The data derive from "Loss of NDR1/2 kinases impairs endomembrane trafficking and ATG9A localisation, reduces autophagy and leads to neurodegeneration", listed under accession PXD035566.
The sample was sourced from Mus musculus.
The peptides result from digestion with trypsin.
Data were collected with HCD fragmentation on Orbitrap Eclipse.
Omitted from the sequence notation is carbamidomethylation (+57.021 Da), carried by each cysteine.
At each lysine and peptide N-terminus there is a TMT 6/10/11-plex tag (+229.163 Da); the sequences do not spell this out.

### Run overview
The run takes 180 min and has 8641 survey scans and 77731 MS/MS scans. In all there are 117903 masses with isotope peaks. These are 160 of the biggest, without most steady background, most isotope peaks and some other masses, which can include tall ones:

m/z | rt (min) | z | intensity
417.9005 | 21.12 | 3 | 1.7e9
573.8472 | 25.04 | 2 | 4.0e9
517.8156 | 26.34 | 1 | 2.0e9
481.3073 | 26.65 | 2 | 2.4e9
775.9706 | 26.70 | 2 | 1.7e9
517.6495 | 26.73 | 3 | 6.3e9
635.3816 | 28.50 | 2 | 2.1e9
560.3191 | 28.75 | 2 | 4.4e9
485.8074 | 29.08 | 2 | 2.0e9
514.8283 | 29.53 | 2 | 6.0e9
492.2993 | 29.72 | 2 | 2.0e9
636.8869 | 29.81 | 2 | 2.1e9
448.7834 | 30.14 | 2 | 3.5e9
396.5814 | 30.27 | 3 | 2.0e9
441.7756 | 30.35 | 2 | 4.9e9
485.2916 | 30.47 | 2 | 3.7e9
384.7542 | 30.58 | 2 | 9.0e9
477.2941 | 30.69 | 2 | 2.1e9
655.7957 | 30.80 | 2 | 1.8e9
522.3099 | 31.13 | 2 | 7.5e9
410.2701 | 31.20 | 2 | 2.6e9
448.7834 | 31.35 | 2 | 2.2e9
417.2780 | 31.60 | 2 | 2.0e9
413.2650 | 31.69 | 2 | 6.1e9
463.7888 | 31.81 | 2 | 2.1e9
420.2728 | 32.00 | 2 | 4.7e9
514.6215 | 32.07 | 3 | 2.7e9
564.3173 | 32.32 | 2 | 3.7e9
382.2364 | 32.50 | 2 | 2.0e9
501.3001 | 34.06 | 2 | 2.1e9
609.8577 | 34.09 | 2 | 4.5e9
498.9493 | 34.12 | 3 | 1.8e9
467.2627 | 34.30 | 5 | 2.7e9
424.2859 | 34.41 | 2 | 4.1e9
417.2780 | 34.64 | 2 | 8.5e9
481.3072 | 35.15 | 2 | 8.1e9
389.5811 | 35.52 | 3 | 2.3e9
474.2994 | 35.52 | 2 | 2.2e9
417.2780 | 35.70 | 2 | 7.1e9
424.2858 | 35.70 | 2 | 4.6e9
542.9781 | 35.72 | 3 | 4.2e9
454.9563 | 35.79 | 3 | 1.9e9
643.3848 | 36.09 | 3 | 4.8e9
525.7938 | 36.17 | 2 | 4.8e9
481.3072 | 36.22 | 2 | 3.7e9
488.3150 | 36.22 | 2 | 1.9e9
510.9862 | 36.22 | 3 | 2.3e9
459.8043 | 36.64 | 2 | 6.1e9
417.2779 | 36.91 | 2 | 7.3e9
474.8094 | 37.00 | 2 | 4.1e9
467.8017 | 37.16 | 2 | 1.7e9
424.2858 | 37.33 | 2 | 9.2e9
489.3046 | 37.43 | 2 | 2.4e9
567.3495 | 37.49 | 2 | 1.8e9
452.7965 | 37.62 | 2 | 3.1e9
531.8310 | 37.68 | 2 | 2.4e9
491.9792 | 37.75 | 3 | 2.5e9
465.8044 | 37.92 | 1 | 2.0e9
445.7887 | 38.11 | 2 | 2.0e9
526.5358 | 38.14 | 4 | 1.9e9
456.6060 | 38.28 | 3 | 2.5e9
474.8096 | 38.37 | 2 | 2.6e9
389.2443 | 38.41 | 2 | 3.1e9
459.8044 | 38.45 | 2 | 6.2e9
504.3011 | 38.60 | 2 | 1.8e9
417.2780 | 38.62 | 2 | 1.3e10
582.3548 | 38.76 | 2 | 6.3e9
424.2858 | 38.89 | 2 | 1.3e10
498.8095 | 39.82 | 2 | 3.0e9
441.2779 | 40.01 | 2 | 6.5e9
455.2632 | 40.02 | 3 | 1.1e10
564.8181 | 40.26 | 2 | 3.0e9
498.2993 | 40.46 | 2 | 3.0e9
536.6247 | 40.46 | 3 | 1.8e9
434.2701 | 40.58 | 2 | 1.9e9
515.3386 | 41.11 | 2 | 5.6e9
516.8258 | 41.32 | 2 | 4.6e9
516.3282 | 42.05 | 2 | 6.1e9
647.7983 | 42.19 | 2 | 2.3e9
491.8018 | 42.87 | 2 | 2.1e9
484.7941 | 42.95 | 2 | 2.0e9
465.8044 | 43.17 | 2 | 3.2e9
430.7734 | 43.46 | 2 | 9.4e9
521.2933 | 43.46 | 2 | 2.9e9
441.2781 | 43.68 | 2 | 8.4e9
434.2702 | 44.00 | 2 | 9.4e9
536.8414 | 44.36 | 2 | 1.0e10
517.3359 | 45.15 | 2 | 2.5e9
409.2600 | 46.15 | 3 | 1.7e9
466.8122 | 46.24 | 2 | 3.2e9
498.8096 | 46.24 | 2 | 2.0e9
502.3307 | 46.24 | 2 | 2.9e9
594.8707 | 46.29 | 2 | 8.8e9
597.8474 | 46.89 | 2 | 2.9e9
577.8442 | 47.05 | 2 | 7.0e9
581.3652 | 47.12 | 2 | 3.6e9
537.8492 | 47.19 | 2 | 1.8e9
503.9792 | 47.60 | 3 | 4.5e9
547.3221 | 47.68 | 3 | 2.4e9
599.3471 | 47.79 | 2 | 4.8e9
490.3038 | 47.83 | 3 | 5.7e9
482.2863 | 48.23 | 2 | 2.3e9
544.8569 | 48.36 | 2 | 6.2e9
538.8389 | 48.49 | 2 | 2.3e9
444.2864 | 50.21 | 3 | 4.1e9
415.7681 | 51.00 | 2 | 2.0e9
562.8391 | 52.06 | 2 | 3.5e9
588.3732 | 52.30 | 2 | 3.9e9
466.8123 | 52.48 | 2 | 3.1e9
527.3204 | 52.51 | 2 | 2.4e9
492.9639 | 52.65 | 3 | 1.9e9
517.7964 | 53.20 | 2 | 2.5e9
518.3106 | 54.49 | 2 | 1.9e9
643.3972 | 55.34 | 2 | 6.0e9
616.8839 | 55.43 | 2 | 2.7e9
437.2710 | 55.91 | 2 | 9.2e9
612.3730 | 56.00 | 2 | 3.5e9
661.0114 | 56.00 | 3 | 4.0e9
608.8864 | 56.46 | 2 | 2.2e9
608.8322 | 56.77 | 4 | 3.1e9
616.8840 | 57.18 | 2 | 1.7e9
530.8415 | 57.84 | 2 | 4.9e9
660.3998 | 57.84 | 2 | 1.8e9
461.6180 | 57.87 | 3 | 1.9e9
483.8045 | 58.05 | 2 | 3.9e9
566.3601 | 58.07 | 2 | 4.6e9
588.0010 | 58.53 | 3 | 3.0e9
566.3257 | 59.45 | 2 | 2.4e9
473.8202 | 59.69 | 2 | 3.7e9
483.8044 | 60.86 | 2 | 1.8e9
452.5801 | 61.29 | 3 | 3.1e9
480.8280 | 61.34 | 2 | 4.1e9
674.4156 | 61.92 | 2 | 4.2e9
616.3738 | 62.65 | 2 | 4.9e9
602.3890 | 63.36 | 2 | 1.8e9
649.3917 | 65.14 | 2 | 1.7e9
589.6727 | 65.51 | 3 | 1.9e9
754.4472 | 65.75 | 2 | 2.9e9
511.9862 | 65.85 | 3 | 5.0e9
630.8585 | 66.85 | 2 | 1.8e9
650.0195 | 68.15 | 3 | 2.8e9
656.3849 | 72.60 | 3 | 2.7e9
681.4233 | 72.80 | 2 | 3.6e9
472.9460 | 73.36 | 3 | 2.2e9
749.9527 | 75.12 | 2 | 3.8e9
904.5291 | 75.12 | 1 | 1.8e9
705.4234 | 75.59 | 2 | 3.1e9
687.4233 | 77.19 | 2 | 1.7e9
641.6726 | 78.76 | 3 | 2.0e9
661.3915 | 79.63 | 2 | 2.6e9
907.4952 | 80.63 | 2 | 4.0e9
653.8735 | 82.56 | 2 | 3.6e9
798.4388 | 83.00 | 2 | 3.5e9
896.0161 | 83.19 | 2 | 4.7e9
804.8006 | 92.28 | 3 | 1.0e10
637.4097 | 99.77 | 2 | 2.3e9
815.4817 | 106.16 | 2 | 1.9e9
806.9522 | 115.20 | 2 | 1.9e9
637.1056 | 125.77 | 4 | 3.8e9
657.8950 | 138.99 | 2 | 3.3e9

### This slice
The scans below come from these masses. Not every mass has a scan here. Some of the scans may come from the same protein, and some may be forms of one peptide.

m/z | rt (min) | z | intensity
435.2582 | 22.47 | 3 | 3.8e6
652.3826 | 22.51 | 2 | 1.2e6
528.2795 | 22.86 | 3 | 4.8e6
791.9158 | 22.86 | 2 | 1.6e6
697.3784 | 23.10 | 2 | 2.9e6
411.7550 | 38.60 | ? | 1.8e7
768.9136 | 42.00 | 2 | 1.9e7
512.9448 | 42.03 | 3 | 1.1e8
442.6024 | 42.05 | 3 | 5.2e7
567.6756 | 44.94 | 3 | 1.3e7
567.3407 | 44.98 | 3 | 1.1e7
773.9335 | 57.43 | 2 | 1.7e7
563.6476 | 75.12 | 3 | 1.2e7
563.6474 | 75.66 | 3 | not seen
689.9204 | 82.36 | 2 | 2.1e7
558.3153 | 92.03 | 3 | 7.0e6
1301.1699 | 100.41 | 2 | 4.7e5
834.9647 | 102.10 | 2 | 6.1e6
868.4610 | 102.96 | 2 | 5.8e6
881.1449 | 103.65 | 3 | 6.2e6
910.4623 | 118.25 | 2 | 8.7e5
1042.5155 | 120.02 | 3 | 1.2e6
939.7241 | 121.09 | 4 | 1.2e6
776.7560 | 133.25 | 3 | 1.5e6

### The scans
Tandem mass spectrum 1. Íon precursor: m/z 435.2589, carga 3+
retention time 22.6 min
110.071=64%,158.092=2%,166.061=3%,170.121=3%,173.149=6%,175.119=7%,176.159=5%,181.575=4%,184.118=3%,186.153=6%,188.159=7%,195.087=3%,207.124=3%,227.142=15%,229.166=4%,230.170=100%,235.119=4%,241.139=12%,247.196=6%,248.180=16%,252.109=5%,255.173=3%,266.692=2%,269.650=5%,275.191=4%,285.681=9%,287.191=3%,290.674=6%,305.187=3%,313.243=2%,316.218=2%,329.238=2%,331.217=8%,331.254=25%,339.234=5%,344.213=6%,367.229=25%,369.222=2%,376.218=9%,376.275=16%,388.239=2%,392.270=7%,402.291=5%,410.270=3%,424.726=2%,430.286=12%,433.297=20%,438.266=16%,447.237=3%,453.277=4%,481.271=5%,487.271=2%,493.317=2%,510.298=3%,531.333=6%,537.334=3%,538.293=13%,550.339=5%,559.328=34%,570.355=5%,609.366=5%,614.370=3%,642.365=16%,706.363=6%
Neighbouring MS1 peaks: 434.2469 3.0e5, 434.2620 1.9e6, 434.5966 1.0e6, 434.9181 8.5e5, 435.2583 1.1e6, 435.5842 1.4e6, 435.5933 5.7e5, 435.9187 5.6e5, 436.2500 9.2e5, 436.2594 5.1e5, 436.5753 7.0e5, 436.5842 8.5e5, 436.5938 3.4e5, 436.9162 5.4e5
Peak identities:
376.28  y1 +K
433.30  y2 +G
570.36  y3 +H
285.68  y3++
287.19  b1 +G
344.21  b2 +G
481.27  b3 +H
241.14  b3++
538.29  b4 +G
269.65  b4++
316.22  a2
453.28  a3
510.30  a4
252.11  internal GHG
110.07  immonium H
230.17  whole tag
Sequence: GGHGVPHGK
Probability: 99%

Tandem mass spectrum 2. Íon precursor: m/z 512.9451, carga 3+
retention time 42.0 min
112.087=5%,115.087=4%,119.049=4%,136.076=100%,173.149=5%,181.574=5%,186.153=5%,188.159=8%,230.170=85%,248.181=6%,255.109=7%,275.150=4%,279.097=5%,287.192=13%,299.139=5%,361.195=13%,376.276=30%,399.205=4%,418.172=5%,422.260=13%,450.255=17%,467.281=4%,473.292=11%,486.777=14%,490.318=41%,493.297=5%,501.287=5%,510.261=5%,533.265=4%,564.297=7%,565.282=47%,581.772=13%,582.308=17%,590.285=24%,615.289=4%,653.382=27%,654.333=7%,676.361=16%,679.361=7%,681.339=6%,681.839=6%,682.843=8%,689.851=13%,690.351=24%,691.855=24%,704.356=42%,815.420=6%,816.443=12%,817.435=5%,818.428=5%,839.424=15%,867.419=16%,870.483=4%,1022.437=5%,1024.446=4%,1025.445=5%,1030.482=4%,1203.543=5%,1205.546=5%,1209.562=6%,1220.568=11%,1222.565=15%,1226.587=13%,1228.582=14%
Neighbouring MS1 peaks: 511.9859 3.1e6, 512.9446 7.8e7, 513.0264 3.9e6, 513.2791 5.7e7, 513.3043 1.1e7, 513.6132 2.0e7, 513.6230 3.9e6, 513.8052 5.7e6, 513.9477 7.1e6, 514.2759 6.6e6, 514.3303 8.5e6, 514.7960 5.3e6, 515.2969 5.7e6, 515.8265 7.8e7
Peak identities:
376.28  y1 +K
490.32  y2 +N
653.38  y3 +Y
816.44  y4 +Y
486.78  y5++ +R
287.19  b1 +G
450.26  b2 +Y
565.28  b3 +D
361.20  b4++ +R
473.29  y2-NH3
704.36  b4-NH3
867.42  b5-NH3
1030.48  b6-NH3
422.26  a2
279.10  internal YD
112.09  immonium R-NH3
136.08  immonium Y
230.17  whole tag
Sequence: GYDRYYNK
Probability: 99%

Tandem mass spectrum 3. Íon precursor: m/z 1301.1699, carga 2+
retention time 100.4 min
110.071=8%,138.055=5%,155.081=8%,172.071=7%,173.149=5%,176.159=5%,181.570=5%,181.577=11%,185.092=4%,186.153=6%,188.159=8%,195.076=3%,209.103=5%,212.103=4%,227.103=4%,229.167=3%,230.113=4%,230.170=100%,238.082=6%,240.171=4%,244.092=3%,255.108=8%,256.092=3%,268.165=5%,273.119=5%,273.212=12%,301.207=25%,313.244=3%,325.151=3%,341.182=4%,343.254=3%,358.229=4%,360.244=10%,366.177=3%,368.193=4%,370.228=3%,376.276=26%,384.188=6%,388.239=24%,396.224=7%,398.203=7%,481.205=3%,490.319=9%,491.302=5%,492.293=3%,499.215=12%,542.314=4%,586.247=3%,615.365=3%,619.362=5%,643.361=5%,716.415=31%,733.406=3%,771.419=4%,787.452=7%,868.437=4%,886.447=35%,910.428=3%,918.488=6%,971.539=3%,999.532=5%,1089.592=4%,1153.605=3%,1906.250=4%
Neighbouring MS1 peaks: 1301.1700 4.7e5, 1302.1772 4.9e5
Peak identities:
376.28  y1 +K
490.32  y2 +N
619.36  y3 +E
716.42  y4 +P
787.45  y5 +A
918.49  y6 +M
301.21  b1 +A
388.24  b2 +S
542.31  b4 +PG
643.36  b5 +T
771.42  b6 +Q
886.45  b7 +D
999.53  b8 +L
1153.61  b10 +PG
370.23  b2-H2O
868.44  b7-H2O
273.21  a1
360.24  a2
615.37  a5
971.54  a8
155.08  internal PG
185.09  internal SP
212.10  internal TQ-H2O
227.10  internal PE
230.11  internal TQ
244.09  internal QD
268.17  internal LPG
384.19  internal PGTQ
396.22  internal PGIQ
499.22  internal PGTQD
230.17  whole tag
Sequence: ASPGTQDLPGIQTGMMAPENK
Probability: 99%

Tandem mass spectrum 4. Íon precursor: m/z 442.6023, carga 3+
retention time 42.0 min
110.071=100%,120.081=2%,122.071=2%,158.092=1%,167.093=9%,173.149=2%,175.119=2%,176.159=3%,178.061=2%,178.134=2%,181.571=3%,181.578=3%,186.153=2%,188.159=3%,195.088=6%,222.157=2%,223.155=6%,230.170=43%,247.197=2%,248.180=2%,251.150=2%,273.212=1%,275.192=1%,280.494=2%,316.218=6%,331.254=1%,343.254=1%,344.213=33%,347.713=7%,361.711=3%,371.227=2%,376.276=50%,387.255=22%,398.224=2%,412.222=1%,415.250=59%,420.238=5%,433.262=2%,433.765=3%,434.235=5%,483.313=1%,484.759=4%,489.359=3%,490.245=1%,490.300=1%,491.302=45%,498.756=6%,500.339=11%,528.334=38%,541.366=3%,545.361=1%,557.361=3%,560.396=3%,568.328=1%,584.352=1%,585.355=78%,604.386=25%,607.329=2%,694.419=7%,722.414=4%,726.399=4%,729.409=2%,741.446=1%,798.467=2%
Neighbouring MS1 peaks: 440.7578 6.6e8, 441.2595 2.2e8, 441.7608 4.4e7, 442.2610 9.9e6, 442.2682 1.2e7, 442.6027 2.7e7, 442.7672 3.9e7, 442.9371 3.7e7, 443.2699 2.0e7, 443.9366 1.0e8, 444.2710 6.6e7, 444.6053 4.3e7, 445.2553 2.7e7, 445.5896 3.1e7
Peak identities:
376.28  y1 +K
491.30  y2 +D
604.39  y3 +I
741.45  y4 +H
371.23  y4++
798.47  y5 +G
344.21  b1 +N
415.25  b2 +A
528.33  b3 +L
585.36  b4 +G
722.41  b5 +H
361.71  b5++
398.22  b2-NH3
568.33  b4-NH3
316.22  a1
387.26  a2
500.34  a3
557.36  a4
694.42  a5
167.09  internal GH-CO
195.09  internal GH
223.16  internal HI-CO
251.15  internal HI
110.07  immonium H
230.17  whole tag
Sequence: NALGHIDK
Probability: 99%

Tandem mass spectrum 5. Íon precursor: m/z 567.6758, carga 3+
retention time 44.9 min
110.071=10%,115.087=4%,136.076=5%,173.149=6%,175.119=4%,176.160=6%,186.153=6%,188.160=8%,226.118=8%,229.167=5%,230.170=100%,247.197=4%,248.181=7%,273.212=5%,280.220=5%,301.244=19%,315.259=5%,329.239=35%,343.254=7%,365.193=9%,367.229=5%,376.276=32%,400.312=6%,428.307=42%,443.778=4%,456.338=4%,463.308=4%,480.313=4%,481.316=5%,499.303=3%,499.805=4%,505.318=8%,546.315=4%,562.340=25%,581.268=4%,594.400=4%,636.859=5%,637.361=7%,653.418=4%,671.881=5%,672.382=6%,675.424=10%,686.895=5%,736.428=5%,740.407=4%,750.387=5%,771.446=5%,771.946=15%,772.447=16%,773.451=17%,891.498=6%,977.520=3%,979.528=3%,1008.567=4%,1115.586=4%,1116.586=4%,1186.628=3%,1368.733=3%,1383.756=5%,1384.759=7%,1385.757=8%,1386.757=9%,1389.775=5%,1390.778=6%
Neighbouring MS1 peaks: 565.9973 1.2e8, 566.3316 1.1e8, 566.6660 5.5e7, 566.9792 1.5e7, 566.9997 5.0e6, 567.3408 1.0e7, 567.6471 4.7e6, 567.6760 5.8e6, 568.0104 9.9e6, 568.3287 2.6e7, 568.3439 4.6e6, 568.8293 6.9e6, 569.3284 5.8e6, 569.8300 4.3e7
Peak identities:
376.28  y1 +K
505.32  y2 +E
562.34  y3 +G
675.42  y4 +I
891.50  y6 +SE
636.86  y9++ +PQR
329.24  b1 +V
428.31  b2 +V
653.42  b4 +PQ
1008.57  b7-NH3
301.24  a1
400.31  a2
230.17  whole tag
637.36  y9++ iso1
Sequence: VVPQRSEIGEK selected as M+1
Probability: 99%

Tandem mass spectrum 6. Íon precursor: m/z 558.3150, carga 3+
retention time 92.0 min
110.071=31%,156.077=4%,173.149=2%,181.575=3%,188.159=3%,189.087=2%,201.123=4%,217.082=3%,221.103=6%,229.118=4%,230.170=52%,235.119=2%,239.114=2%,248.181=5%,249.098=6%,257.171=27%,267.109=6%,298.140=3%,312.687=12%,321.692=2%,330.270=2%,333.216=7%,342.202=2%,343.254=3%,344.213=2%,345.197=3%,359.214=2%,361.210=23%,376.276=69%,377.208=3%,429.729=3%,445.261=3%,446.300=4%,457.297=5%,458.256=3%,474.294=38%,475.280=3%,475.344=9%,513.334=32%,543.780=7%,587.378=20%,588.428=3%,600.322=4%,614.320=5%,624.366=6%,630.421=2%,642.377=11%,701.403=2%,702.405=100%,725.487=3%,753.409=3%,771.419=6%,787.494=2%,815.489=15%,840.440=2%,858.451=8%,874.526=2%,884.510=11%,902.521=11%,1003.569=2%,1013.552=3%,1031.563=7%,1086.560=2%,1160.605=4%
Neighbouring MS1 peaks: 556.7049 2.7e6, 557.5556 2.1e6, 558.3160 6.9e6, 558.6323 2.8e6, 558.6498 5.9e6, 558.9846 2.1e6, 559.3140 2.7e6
Peak identities:
376.28  y1 +K
513.33  y2 +H
257.17  y2++
642.38  y3 +E
321.69  y3++
771.42  y4 +E
858.45  y5 +S
429.73  y5++
1086.56  y7 +DL
543.78  y7++
600.32  y8++ +L
361.21  b1 +M
474.29  b2 +L
587.38  b3 +L
702.41  b4 +D
815.49  b5 +L
902.52  b6 +S
1031.56  b7 +E
1160.61  b8 +E
624.37  y3-H2O
312.69  y3-H2O++
753.41  y4-H2O
377.21  y4-H2O++
840.44  y5-H2O
884.51  b6-H2O
1013.55  b7-H2O
333.22  a1
446.30  a2
787.49  a5
874.53  a6
1003.57  a7
189.09  internal SE-CO
201.12  internal LS
217.08  internal SE
229.12  internal LD
239.11  internal EH-CO
249.10  internal EH-H2O
267.11  internal EH
342.20  internal LLD
110.07  immonium H
230.17  whole tag
Sequence: MLLDLSEEHK
Probability: 99%

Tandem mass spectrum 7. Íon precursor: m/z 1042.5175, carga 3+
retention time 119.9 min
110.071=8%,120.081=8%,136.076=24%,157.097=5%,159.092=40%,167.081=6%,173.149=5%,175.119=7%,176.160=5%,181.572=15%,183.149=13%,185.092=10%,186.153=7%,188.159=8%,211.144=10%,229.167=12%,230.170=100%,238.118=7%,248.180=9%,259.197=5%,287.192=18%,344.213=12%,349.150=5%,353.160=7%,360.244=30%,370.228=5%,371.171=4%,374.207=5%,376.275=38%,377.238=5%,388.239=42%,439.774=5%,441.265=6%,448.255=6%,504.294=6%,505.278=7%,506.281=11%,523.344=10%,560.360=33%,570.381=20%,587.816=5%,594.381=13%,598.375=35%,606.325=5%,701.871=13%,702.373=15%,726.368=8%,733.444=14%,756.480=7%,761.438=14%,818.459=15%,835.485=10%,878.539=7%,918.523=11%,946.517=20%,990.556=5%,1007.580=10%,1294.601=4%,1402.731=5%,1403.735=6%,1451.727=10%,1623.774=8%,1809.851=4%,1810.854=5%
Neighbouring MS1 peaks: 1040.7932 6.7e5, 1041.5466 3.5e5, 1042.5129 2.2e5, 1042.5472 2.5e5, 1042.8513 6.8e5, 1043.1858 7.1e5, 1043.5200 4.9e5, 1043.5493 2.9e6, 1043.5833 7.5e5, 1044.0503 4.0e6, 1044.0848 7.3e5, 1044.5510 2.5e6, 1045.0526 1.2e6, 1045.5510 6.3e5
Peak identities:
376.28  y1 +K
523.34  y2 +F
594.38  y3 +A
878.54  y5 +QR
439.77  y5++
1007.58  y6 +E
504.29  y6++
1451.73  y10
726.37  y10++
1623.77  y12 +GD
1809.85  y13 +W
287.19  b1 +G
388.24  b2 +T
598.38  b4 +PL
761.44  b5 +Y
818.46  b6 +G
946.52  b7 +Q
990.56  y6-NH3
370.23  b2-H2O
259.20  a1
360.24  a2
570.38  a4
733.44  a5
918.52  a7
157.10  internal PS-CO
167.08  internal PS-H2O
183.15  internal PL-CO
185.09  internal PS
211.14  internal PL
349.15  internal YGQ
353.16  internal PSW-H2O
371.17  internal PSW
374.21  internal PLY
120.08  immonium F
136.08  immonium Y
159.09  immonium W
230.17  whole tag
1810.85  y13 iso1
Sequence: GTPLYGQPSWWGDAEEDEQRAFK
Probability: 99%

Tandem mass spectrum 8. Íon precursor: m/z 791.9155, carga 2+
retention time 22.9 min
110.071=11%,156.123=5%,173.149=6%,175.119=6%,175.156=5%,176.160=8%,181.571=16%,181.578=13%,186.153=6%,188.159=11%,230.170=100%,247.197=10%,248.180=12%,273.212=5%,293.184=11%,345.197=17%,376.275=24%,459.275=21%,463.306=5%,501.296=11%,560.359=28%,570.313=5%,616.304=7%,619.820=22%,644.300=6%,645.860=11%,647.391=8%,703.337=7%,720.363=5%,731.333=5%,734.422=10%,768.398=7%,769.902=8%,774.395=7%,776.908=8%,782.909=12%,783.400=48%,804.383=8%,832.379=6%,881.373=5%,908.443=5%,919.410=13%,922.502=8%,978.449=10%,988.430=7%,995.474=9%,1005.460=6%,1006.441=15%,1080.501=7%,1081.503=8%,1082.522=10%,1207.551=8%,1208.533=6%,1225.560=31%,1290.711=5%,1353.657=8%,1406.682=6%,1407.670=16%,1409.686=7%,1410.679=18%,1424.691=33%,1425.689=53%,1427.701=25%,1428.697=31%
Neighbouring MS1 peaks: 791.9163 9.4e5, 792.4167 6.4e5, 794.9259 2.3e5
Peak identities:
376.28  y1 +K
463.31  y2 +S
560.36  y3 +P
647.39  y4 +S
734.42  y5 +S
922.50  y7 +ST
1082.52  y8 +C
619.82  y9++ +R
345.20  b1 +D
501.30  b2 +R
1207.55  b9
644.30  b3-NH3
731.33  b4-NH3
832.38  b5-NH3
919.41  b6-NH3
1005.46  b7-H2O
1006.44  b7-NH3
782.91  precursor-H2O++
783.40  precursor-NH3++
230.17  whole tag
Sequence: DRCSTSSPSK
Probability: 99%

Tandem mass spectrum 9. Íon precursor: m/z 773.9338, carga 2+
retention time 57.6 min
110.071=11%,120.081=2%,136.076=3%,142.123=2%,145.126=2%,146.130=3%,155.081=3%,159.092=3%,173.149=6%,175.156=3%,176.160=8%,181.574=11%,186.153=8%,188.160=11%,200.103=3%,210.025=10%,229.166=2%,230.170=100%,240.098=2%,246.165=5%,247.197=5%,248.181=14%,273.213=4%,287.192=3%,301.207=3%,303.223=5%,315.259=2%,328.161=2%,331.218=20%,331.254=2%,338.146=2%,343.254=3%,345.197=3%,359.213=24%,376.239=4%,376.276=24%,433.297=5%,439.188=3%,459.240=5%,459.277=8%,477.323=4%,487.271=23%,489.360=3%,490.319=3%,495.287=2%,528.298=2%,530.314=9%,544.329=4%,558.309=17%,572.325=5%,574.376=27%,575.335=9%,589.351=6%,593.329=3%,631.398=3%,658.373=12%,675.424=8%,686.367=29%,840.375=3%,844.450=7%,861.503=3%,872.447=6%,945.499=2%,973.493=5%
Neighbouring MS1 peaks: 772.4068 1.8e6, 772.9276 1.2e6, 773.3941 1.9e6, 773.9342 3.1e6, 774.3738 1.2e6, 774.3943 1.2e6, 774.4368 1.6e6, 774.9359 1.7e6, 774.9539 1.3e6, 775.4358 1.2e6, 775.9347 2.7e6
Peak identities:
376.28  y1 +K
477.32  y2 +T
574.38  y3 +P
675.42  y4 +T
861.50  y5 +W
495.29  y6++ +Q
359.21  b1 +E
487.27  b2 +Q
558.31  b3 +A
686.37  b4 +Q
872.45  b5 +W
973.49  b6 +T
331.22  a1
459.28  a2
530.31  a3
658.37  a4
844.45  a5
945.50  a6
328.16  internal QAQ
159.09  immonium W
230.17  whole tag
Sequence: EQAQWTPTK
Probability: 99%

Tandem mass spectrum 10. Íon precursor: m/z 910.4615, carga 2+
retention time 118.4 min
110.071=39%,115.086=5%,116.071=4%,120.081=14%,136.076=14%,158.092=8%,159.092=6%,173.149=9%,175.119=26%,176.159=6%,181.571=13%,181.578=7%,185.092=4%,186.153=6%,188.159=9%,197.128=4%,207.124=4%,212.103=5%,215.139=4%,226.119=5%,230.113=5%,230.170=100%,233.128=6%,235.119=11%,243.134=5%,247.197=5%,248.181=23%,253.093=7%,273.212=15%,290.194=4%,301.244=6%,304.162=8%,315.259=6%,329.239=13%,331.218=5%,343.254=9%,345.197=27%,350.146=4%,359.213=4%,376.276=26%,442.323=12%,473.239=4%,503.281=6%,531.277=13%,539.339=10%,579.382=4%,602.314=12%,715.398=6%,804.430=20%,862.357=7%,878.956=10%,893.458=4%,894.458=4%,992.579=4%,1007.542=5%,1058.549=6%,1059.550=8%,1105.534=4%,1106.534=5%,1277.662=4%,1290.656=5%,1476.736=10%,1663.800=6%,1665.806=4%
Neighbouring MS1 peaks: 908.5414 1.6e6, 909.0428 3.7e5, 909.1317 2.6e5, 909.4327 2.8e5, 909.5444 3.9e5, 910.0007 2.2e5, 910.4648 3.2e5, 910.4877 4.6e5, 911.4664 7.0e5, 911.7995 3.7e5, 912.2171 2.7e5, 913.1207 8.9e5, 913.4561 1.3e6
Peak identities:
175.12  y1 +R
304.16  y2 +E
1105.53  y10
345.20  b1 +D
531.28  b2 +W
602.31  b3 +A
715.40  b4 +L
1058.55  b8
158.09  y1-NH3
503.28  a2
159.09  immonium W
230.17  whole tag
1059.55  b8 iso1
1106.53  y10 iso1
Sequence: DWALNSAAVVMEER
Probability: 99%

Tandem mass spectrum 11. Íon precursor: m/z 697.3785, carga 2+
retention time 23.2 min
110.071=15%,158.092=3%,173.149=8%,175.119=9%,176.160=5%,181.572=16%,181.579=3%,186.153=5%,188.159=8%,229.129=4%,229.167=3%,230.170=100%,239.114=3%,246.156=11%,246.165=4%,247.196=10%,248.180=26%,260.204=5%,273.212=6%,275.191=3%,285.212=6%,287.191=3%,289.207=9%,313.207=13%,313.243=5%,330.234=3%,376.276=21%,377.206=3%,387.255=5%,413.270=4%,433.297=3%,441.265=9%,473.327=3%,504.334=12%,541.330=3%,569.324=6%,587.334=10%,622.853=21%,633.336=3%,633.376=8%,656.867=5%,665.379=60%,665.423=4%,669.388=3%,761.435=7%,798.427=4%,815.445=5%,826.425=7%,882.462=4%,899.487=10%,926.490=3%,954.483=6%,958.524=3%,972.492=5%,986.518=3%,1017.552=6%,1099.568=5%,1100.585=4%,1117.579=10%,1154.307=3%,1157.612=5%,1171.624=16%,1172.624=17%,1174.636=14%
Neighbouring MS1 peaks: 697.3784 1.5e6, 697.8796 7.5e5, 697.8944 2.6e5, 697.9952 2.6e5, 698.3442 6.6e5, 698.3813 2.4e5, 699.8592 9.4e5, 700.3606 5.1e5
Peak identities:
376.28  y1 +K
504.33  y2 +Q
633.38  y3 +E
761.44  y4 +Q
1017.55  y6 +QQ
377.21  b1 +M(+15.99)
441.27  b2-CH4SO
569.32  b3-CH4SO
826.43  b5-CH4SO
954.48  b6-CH4SO
665.38  precursor-CH4SO++
230.17  whole tag
Sequence: M(+15.99)QQQEQK
Probability: 90%

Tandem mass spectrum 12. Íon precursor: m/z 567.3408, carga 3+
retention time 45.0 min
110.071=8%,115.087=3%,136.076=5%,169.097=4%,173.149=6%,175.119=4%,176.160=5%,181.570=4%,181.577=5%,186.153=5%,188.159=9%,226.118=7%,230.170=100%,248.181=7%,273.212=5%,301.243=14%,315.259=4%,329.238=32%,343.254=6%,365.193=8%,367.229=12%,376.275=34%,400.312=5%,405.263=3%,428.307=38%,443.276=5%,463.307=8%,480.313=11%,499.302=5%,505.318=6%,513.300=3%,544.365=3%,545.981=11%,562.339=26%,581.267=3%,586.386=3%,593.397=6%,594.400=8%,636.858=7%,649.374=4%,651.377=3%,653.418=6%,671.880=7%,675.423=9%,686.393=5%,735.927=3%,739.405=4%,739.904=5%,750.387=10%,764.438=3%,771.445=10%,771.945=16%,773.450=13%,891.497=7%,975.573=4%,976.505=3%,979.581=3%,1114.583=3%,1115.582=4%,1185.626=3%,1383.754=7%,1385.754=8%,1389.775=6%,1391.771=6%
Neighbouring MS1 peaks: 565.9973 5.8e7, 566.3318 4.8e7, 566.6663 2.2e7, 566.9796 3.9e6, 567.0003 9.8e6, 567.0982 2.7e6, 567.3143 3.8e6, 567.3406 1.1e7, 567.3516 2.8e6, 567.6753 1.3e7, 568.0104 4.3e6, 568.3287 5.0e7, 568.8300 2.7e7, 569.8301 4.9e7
Peak identities:
376.28  y1 +K
505.32  y2 +E
562.34  y3 +G
675.42  y4 +I
891.50  y6 +SE
636.86  y9++ +PQR
686.39  y10++ +V
329.24  b1 +V
428.31  b2 +V
653.42  b4 +PQ
405.26  b5++ +R
513.30  b7++ +SE
301.24  a1
400.31  a2
230.17  whole tag
Sequence: VVPQRSEIGEK
Probability: 99%

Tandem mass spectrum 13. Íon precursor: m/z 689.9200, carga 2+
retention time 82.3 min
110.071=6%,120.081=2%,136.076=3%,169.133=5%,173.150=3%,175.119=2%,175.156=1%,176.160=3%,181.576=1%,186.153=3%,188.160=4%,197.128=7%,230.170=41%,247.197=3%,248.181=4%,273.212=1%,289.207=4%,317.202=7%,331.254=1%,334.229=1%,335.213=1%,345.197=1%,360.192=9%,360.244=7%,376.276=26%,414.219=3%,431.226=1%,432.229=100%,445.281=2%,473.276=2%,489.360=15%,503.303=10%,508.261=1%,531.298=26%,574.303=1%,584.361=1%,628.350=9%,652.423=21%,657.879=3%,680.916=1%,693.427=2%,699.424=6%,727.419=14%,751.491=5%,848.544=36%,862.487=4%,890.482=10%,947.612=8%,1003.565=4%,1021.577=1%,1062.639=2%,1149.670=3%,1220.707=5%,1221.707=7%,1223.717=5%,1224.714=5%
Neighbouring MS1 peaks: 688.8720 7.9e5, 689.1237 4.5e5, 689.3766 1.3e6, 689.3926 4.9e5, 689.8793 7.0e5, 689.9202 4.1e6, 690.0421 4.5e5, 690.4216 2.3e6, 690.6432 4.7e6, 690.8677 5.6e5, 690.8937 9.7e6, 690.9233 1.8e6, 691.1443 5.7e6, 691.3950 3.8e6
Peak identities:
376.28  y1 +K
489.36  y2 +L
652.42  y3 +Y
751.49  y4 +V
848.54  y5 +P
947.61  y6 +V
1062.64  y7 +D
317.20  b1 +S
432.23  b2 +D
531.30  b3 +V
628.35  b4 +P
727.42  b5 +V
890.48  b6 +Y
1003.57  b7 +L
414.22  b2-H2O
289.21  a1
503.30  a3
699.42  a5
862.49  a6
680.92  precursor-H2O++
169.13  internal VP-CO
197.13  internal VP
360.19  internal PVY
473.28  internal PVYL
136.08  immonium Y
230.17  whole tag
Sequence: SDVPVYLK
Probability: 99%

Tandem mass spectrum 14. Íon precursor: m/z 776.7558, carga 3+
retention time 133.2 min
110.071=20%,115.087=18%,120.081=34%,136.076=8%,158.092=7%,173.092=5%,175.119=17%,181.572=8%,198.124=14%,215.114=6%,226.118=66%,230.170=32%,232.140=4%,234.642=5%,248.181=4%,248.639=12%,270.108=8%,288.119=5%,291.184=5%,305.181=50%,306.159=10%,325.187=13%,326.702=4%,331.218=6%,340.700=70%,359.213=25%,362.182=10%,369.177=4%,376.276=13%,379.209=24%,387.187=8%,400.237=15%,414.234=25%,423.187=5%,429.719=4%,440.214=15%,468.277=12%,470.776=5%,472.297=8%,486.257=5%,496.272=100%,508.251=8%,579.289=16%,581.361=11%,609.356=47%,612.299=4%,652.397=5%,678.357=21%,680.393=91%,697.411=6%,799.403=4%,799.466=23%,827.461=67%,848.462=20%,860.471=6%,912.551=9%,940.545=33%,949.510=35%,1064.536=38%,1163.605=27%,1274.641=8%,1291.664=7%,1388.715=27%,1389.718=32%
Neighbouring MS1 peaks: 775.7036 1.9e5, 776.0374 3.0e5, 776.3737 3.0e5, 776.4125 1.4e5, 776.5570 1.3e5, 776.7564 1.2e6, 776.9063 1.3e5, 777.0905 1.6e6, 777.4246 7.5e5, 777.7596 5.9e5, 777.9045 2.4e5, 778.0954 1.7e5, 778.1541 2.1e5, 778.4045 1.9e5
Peak identities:
175.12  y1 +R
232.14  y2 +G
379.21  y3 +F
508.25  y4 +E
579.29  y5 +A
678.36  y6 +V
848.46  y8 +AV
949.51  y9 +T
1064.54  y10 +D
1163.61  y11 +V
1291.66  y12 +Q
1388.72  y13 +P
359.21  b1 +E
496.27  b2 +H
248.64  b2++
609.36  b3 +L
305.18  b3++
680.39  b4 +A
340.70  b4++
827.46  b5 +F
414.23  b5++
940.55  b6 +L
470.78  b6++
158.09  y1-NH3
215.11  y2-NH3
362.18  y3-NH3
1274.64  y12-NH3
331.22  a1
468.28  a2
581.36  a3
652.40  a4
799.47  a5
912.55  a6
173.09  internal TA
198.12  internal PQ-CO
226.12  internal PQ
270.11  internal DTA-H2O
288.12  internal DTA
325.19  internal PQV
387.19  internal VDTA
440.21  internal PQVD
612.30  internal PQVDTA
110.07  immonium H
120.08  immonium F
230.17  whole tag
1389.72  y13 iso1
Sequence: EHLAFLPQVDTAVVAEFGR
Probability: 99%

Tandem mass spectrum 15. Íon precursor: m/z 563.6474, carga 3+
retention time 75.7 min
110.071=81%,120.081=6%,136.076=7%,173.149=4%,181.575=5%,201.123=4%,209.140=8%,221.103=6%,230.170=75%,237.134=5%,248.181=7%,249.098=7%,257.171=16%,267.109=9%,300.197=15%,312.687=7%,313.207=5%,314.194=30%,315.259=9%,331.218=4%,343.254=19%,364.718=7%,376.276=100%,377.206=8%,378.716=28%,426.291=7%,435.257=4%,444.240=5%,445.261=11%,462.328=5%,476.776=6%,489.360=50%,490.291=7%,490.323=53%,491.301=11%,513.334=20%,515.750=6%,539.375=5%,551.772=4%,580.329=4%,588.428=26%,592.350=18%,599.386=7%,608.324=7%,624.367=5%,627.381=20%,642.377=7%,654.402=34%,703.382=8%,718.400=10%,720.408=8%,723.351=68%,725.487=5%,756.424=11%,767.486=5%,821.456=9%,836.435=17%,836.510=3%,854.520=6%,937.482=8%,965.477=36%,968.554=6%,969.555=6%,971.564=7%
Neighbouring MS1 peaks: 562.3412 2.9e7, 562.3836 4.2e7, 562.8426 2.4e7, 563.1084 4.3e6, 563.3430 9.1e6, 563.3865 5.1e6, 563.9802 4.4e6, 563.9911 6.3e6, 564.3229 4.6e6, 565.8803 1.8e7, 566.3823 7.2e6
Relative to scan 6, this peptide measures about 16.00 Da heavier. Shared peaks include scan 6's y1, y2, y2++ and y3. Moved by the same mass: scan 6's b1 to 377.21, b2 to 490.29, b4 to 718.40.
Peak identities:
376.28  y1 +K
513.33  y2 +H
257.17  y2++
642.38  y3 +E
377.21  b1 +M(+15.99)
490.29  b2 +L
718.40  b4 +LD
624.37  y3-H2O
312.69  y3-H2O++
426.29  b2-CH4SO
539.38  b3-CH4SO
654.40  b4-CH4SO
767.49  b5-CH4SO
854.52  b6-CH4SO
110.07  immonium H
230.17  whole tag
Sequence: M(+15.99)LLDLSEEHK
Probability: 99%
Apparently also in the isolation window: TNYDIEHVIK/3 at m/z 563.99, with b2 445.26, y2 489.36, y3 588.43, b3 608.32, b4 723.35, y4 725.49, b5 836.44, b6 965.48

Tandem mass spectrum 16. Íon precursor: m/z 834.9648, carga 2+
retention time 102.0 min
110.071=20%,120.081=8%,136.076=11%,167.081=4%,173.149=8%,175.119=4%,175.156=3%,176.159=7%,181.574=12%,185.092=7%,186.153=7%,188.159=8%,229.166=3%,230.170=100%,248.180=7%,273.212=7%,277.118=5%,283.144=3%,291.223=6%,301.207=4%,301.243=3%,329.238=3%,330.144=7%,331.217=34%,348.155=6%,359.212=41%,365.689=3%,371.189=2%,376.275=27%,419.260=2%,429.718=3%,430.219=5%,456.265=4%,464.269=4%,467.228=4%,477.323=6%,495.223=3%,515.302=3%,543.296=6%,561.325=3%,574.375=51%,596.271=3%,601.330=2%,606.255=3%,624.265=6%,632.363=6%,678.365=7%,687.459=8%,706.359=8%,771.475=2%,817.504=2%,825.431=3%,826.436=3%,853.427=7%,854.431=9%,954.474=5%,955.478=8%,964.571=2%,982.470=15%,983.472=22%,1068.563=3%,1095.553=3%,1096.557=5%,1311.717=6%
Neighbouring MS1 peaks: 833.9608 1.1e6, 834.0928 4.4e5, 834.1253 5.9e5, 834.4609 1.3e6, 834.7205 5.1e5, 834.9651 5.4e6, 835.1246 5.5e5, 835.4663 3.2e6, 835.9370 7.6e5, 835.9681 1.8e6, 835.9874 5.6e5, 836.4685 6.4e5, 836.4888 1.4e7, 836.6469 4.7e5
Peak identities:
376.28  y1 +K
477.32  y2 +T
574.38  y3 +P
687.46  y4 +I
359.21  b1 +E
456.27  b2 +P
543.30  b3 +S
706.36  b4 +Y
853.43  b5 +F
982.47  b6 +E
1095.55  b7 +I
331.22  a1
515.30  a3
678.37  a4
825.43  a5
954.47  a6
330.14  internal PSY-H2O
348.16  internal PSY
495.22  internal PSYF
624.27  internal PSYFE
120.08  immonium F
136.08  immonium Y
230.17  whole tag
Sequence: EPSYFEIPTK
Probability: 99%

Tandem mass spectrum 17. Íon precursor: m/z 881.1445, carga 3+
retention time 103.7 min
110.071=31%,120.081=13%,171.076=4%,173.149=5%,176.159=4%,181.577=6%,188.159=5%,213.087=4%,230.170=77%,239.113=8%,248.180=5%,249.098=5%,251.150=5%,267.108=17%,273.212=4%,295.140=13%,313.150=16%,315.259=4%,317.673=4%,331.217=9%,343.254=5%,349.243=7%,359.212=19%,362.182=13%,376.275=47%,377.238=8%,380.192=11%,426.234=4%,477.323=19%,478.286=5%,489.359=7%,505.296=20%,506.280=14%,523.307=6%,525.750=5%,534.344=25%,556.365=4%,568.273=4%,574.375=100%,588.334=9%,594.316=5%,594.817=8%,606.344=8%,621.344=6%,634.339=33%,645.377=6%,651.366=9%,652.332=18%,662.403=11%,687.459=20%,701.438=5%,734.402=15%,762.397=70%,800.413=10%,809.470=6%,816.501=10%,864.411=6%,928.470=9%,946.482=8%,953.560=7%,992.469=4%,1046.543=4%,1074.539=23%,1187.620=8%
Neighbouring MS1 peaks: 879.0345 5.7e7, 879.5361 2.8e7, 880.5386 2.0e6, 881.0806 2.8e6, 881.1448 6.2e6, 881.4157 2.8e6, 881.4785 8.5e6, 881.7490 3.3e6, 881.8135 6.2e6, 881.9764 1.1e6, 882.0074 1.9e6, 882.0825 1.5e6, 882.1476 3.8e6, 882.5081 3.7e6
Peak identities:
376.28  y1 +K
477.32  y2 +T
574.38  y3 +P
687.46  y4 +I
816.50  y5 +E
953.56  y6 +H
359.21  b1 +E
506.28  b2 +F
634.34  b3 +Q
762.40  b4 +Q
946.48  b6 +PS
1074.54  b7 +Q
1187.62  b8 +I
556.37  y3-H2O
928.47  b6-H2O
331.22  a1
478.29  a2
606.34  a3
734.40  a4
1046.54  a7
239.11  internal HE-CO
249.10  internal HE-H2O
251.15  internal IH
267.11  internal HE
295.14  internal QPS-H2O
313.15  internal QPS
362.18  internal IHE-H2O
380.19  internal IHE
426.23  internal PSQI
110.07  immonium H
120.08  immonium F
230.17  whole tag
Sequence: EFQQPSQIAESTIHEIPTK
Probability: 99%

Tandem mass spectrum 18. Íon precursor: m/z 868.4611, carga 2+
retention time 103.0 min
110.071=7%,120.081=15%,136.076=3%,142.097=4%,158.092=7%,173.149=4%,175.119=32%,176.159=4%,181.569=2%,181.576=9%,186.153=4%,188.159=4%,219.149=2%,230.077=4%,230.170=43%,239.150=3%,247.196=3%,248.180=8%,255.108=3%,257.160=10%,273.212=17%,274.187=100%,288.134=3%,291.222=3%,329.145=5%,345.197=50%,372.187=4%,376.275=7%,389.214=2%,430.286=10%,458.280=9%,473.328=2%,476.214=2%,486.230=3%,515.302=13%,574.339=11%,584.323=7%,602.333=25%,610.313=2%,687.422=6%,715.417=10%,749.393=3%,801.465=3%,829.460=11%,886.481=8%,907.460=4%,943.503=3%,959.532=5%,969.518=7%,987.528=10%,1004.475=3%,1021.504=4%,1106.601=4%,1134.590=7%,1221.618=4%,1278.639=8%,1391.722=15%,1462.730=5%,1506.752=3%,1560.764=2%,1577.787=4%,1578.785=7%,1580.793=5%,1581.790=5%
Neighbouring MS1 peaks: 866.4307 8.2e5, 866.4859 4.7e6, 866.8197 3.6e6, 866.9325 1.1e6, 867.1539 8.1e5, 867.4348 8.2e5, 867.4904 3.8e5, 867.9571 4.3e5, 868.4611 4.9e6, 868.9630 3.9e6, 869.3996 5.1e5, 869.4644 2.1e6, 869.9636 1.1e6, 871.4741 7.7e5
Peak identities:
175.12  y1 +R
274.19  y2 +V
389.21  y3 +D
749.39  y6 +FVN
907.46  y8 +GT
1021.50  y9 +N
1221.62  y11 +SL
1278.64  y12 +G
1391.72  y13 +L
345.20  b1 +D
458.28  b2 +L
515.30  b3 +G
602.33  b4 +S
715.42  b5 +L
829.46  b6 +N
886.48  b7 +G
987.53  b8 +T
1134.59  b9 +F
1462.73  b12 +VND
158.09  y1-NH3
257.16  y2-NH3
372.19  y3-NH3
486.23  y4-NH3
1004.48  y9-NH3
584.32  b4-H2O
969.52  b8-H2O
430.29  a2
574.34  a4
687.42  a5
801.47  a6
959.53  a8
1106.60  a9
230.08  internal ND
329.15  internal VND
476.21  internal FVND
120.08  immonium F
230.17  whole tag
Sequence: DLGSLNGTFVNDVR
Probability: 99%

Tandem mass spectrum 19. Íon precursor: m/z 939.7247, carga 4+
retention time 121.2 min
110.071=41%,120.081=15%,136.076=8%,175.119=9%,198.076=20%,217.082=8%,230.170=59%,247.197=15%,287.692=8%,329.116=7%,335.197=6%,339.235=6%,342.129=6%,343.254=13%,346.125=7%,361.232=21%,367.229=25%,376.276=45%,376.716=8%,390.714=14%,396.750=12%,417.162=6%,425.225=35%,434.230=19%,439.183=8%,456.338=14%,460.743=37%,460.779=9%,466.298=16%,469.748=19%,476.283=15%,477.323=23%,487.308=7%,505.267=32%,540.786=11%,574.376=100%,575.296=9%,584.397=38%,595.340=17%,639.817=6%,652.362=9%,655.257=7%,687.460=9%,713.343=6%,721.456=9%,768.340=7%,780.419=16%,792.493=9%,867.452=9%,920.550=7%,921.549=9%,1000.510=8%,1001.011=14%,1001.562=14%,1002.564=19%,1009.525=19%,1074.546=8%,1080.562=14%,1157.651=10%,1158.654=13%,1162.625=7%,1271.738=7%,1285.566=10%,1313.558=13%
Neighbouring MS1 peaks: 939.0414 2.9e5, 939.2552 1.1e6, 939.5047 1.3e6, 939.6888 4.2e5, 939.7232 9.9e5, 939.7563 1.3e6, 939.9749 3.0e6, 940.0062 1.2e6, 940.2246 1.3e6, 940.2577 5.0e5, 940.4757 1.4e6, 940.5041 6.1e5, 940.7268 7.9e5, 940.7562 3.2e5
Against scan 16, the neutral mass is about 2086.95 Da heavier. The peaks in common include that scan's y1, y2, y3 and y4.
Peak identities:
376.28  y1 +K
477.32  y2 +T
574.38  y3 +P
287.69  y3++
687.46  y4 +I
1000.51  y14++
367.23  b1 +H
466.30  b2 +V
595.34  b3 +E
652.36  b4 +G
780.42  b5 +Q
390.71  b5++
867.45  b6 +S
434.23  b6++
469.75  b7++ +A
1009.53  b8 +A
505.27  b8++
1080.56  b9 +A
540.79  b9++
713.34  b12++ +SEE
425.23  b6-H2O++
460.74  b7-H2O++
575.30  b10-H2O++
639.82  b11-H2O++
339.24  a1
217.08  internal SE
346.13  internal SEE
417.16  internal ASEE
110.07  immonium H
120.08  immonium F
136.08  immonium Y
230.17  whole tag
1001.01  y14++ iso1
Sequence: HVEGQSAAASEEALFPFCREPSYFEIPTK
Probability: 99%
Apparently also in the isolation window: LIQHAQIPPEDSEIITNM(+15.99)AHLGVPIVTDSTLR/4 at m/z 939.25, with y1 175.12, b2 456.34, y4 476.28, b3 584.40, b4 721.46, b5 792.49, b6 920.55, y9 1001.56, y11 1157.65

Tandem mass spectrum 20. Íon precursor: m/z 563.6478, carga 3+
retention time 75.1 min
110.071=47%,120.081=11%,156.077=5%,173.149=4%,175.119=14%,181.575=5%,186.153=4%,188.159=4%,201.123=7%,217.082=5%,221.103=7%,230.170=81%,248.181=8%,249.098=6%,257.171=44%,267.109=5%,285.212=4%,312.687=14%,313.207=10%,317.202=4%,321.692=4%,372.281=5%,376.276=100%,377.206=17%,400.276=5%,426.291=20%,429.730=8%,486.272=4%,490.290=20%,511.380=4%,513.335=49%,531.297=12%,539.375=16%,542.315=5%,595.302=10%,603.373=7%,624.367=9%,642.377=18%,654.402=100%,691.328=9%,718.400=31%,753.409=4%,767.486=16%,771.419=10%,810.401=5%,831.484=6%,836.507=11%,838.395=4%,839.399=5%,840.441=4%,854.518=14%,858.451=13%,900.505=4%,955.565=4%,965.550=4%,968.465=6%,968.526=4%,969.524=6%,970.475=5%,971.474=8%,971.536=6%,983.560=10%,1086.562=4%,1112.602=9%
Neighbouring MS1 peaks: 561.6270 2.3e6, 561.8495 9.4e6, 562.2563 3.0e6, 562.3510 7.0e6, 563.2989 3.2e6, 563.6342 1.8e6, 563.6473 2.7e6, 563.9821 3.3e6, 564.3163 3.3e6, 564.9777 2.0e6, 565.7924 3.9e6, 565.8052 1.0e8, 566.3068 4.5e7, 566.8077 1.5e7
Same precursor as scan 15. The peaks in common include that scan's b1, b2, b4, y1, y2, y2++ and y3.
Peak identities:
376.28  y1 +K
513.34  y2 +H
257.17  y2++
642.38  y3 +E
321.69  y3++
771.42  y4 +E
858.45  y5 +S
429.73  y5++
971.54  y6 +L
486.27  y6++
1086.56  y7 +D
377.21  b1 +M(+15.99)
490.29  b2 +L
603.37  b3 +L
718.40  b4 +D
831.48  b5 +L
624.37  y3-H2O
312.69  y3-H2O++
753.41  y4-H2O
840.44  y5-H2O
426.29  b2-CH4SO
539.38  b3-CH4SO
654.40  b4-CH4SO
767.49  b5-CH4SO
854.52  b6-CH4SO
900.51  b6-H2O
983.56  b7-CH4SO
1112.60  b8-CH4SO
542.32  precursor-CH4SO+++
201.12  internal LS
217.08  internal SE
249.10  internal EH-H2O
267.11  internal EH
110.07  immonium H
230.17  whole tag
Sequence: M(+15.99)LLDLSEEHK
Probability: 99%

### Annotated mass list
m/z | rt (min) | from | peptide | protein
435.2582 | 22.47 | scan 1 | GGHGVPHGK | Cep170
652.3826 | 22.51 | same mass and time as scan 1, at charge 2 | GGHGVPHGK | Cep170
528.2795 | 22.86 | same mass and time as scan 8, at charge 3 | DRCSTSSPSK | Cep170
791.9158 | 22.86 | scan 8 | DRCSTSSPSK | Cep170
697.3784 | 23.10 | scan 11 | M(+15.99)QQQEQK | Cep170
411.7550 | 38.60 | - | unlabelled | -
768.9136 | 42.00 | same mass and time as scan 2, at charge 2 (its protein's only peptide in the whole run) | GYDRYYNK | Atp5mf (rests on one peptide)
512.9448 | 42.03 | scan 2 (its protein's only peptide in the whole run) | GYDRYYNK | Atp5mf (rests on one peptide)
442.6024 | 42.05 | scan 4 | NALGHIDK | Cep170
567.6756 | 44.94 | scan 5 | VVPQRSEIGEK selected as M+1 | Cep170
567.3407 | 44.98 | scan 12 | VVPQRSEIGEK | Cep170
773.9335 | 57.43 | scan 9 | EQAQWTPTK | Cep170
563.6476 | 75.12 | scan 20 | M(+15.99)LLDLSEEHK | Commd2
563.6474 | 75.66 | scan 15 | M(+15.99)LLDLSEEHK | Commd2
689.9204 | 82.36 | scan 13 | SDVPVYLK | Cep170
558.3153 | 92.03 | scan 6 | MLLDLSEEHK | Commd2
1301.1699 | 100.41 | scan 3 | ASPGTQDLPGIQTGMMAPENK | Cep170
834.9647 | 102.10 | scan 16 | EPSYFEIPTK | Cep170 (or a close relative)
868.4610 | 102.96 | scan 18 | DLGSLNGTFVNDVR | Cep170 (or a close relative)
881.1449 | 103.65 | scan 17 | EFQQPSQIAESTIHEIPTK | Cep170
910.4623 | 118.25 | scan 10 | DWALNSAAVVMEER | Cep170
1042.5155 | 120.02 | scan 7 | GTPLYGQPSWWGDAEEDEQRAFK | Cep170
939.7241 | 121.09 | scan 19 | HVEGQSAAASEEALFPFCREPSYFEIPTK | Cep170
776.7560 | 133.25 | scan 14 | EHLAFLPQVDTAVVAEFGR | Commd2

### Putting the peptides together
- Scans 1, 3, 4, 5, 7, 8, 9, 10, 11, 12, 13, 16, 17, 18 and 19: 14 peptides of Centrosomal protein of 170 kDa (Cep170, Q6A065). These scans cover residues 59-72, 172-194, 217-264, 311-331, 358-365, 429-437, 544-557, 657-667, 740-755, 760-767 and 957-966 of its 1588 residues. 2 of the peptides could also come from a close relative.
- Scans 6, 14, 15 and 20: 2 peptides of COMM domain-containing protein 2 (Commd2, Q8BXC6). These scans cover residues 1-29 of its 199 residues.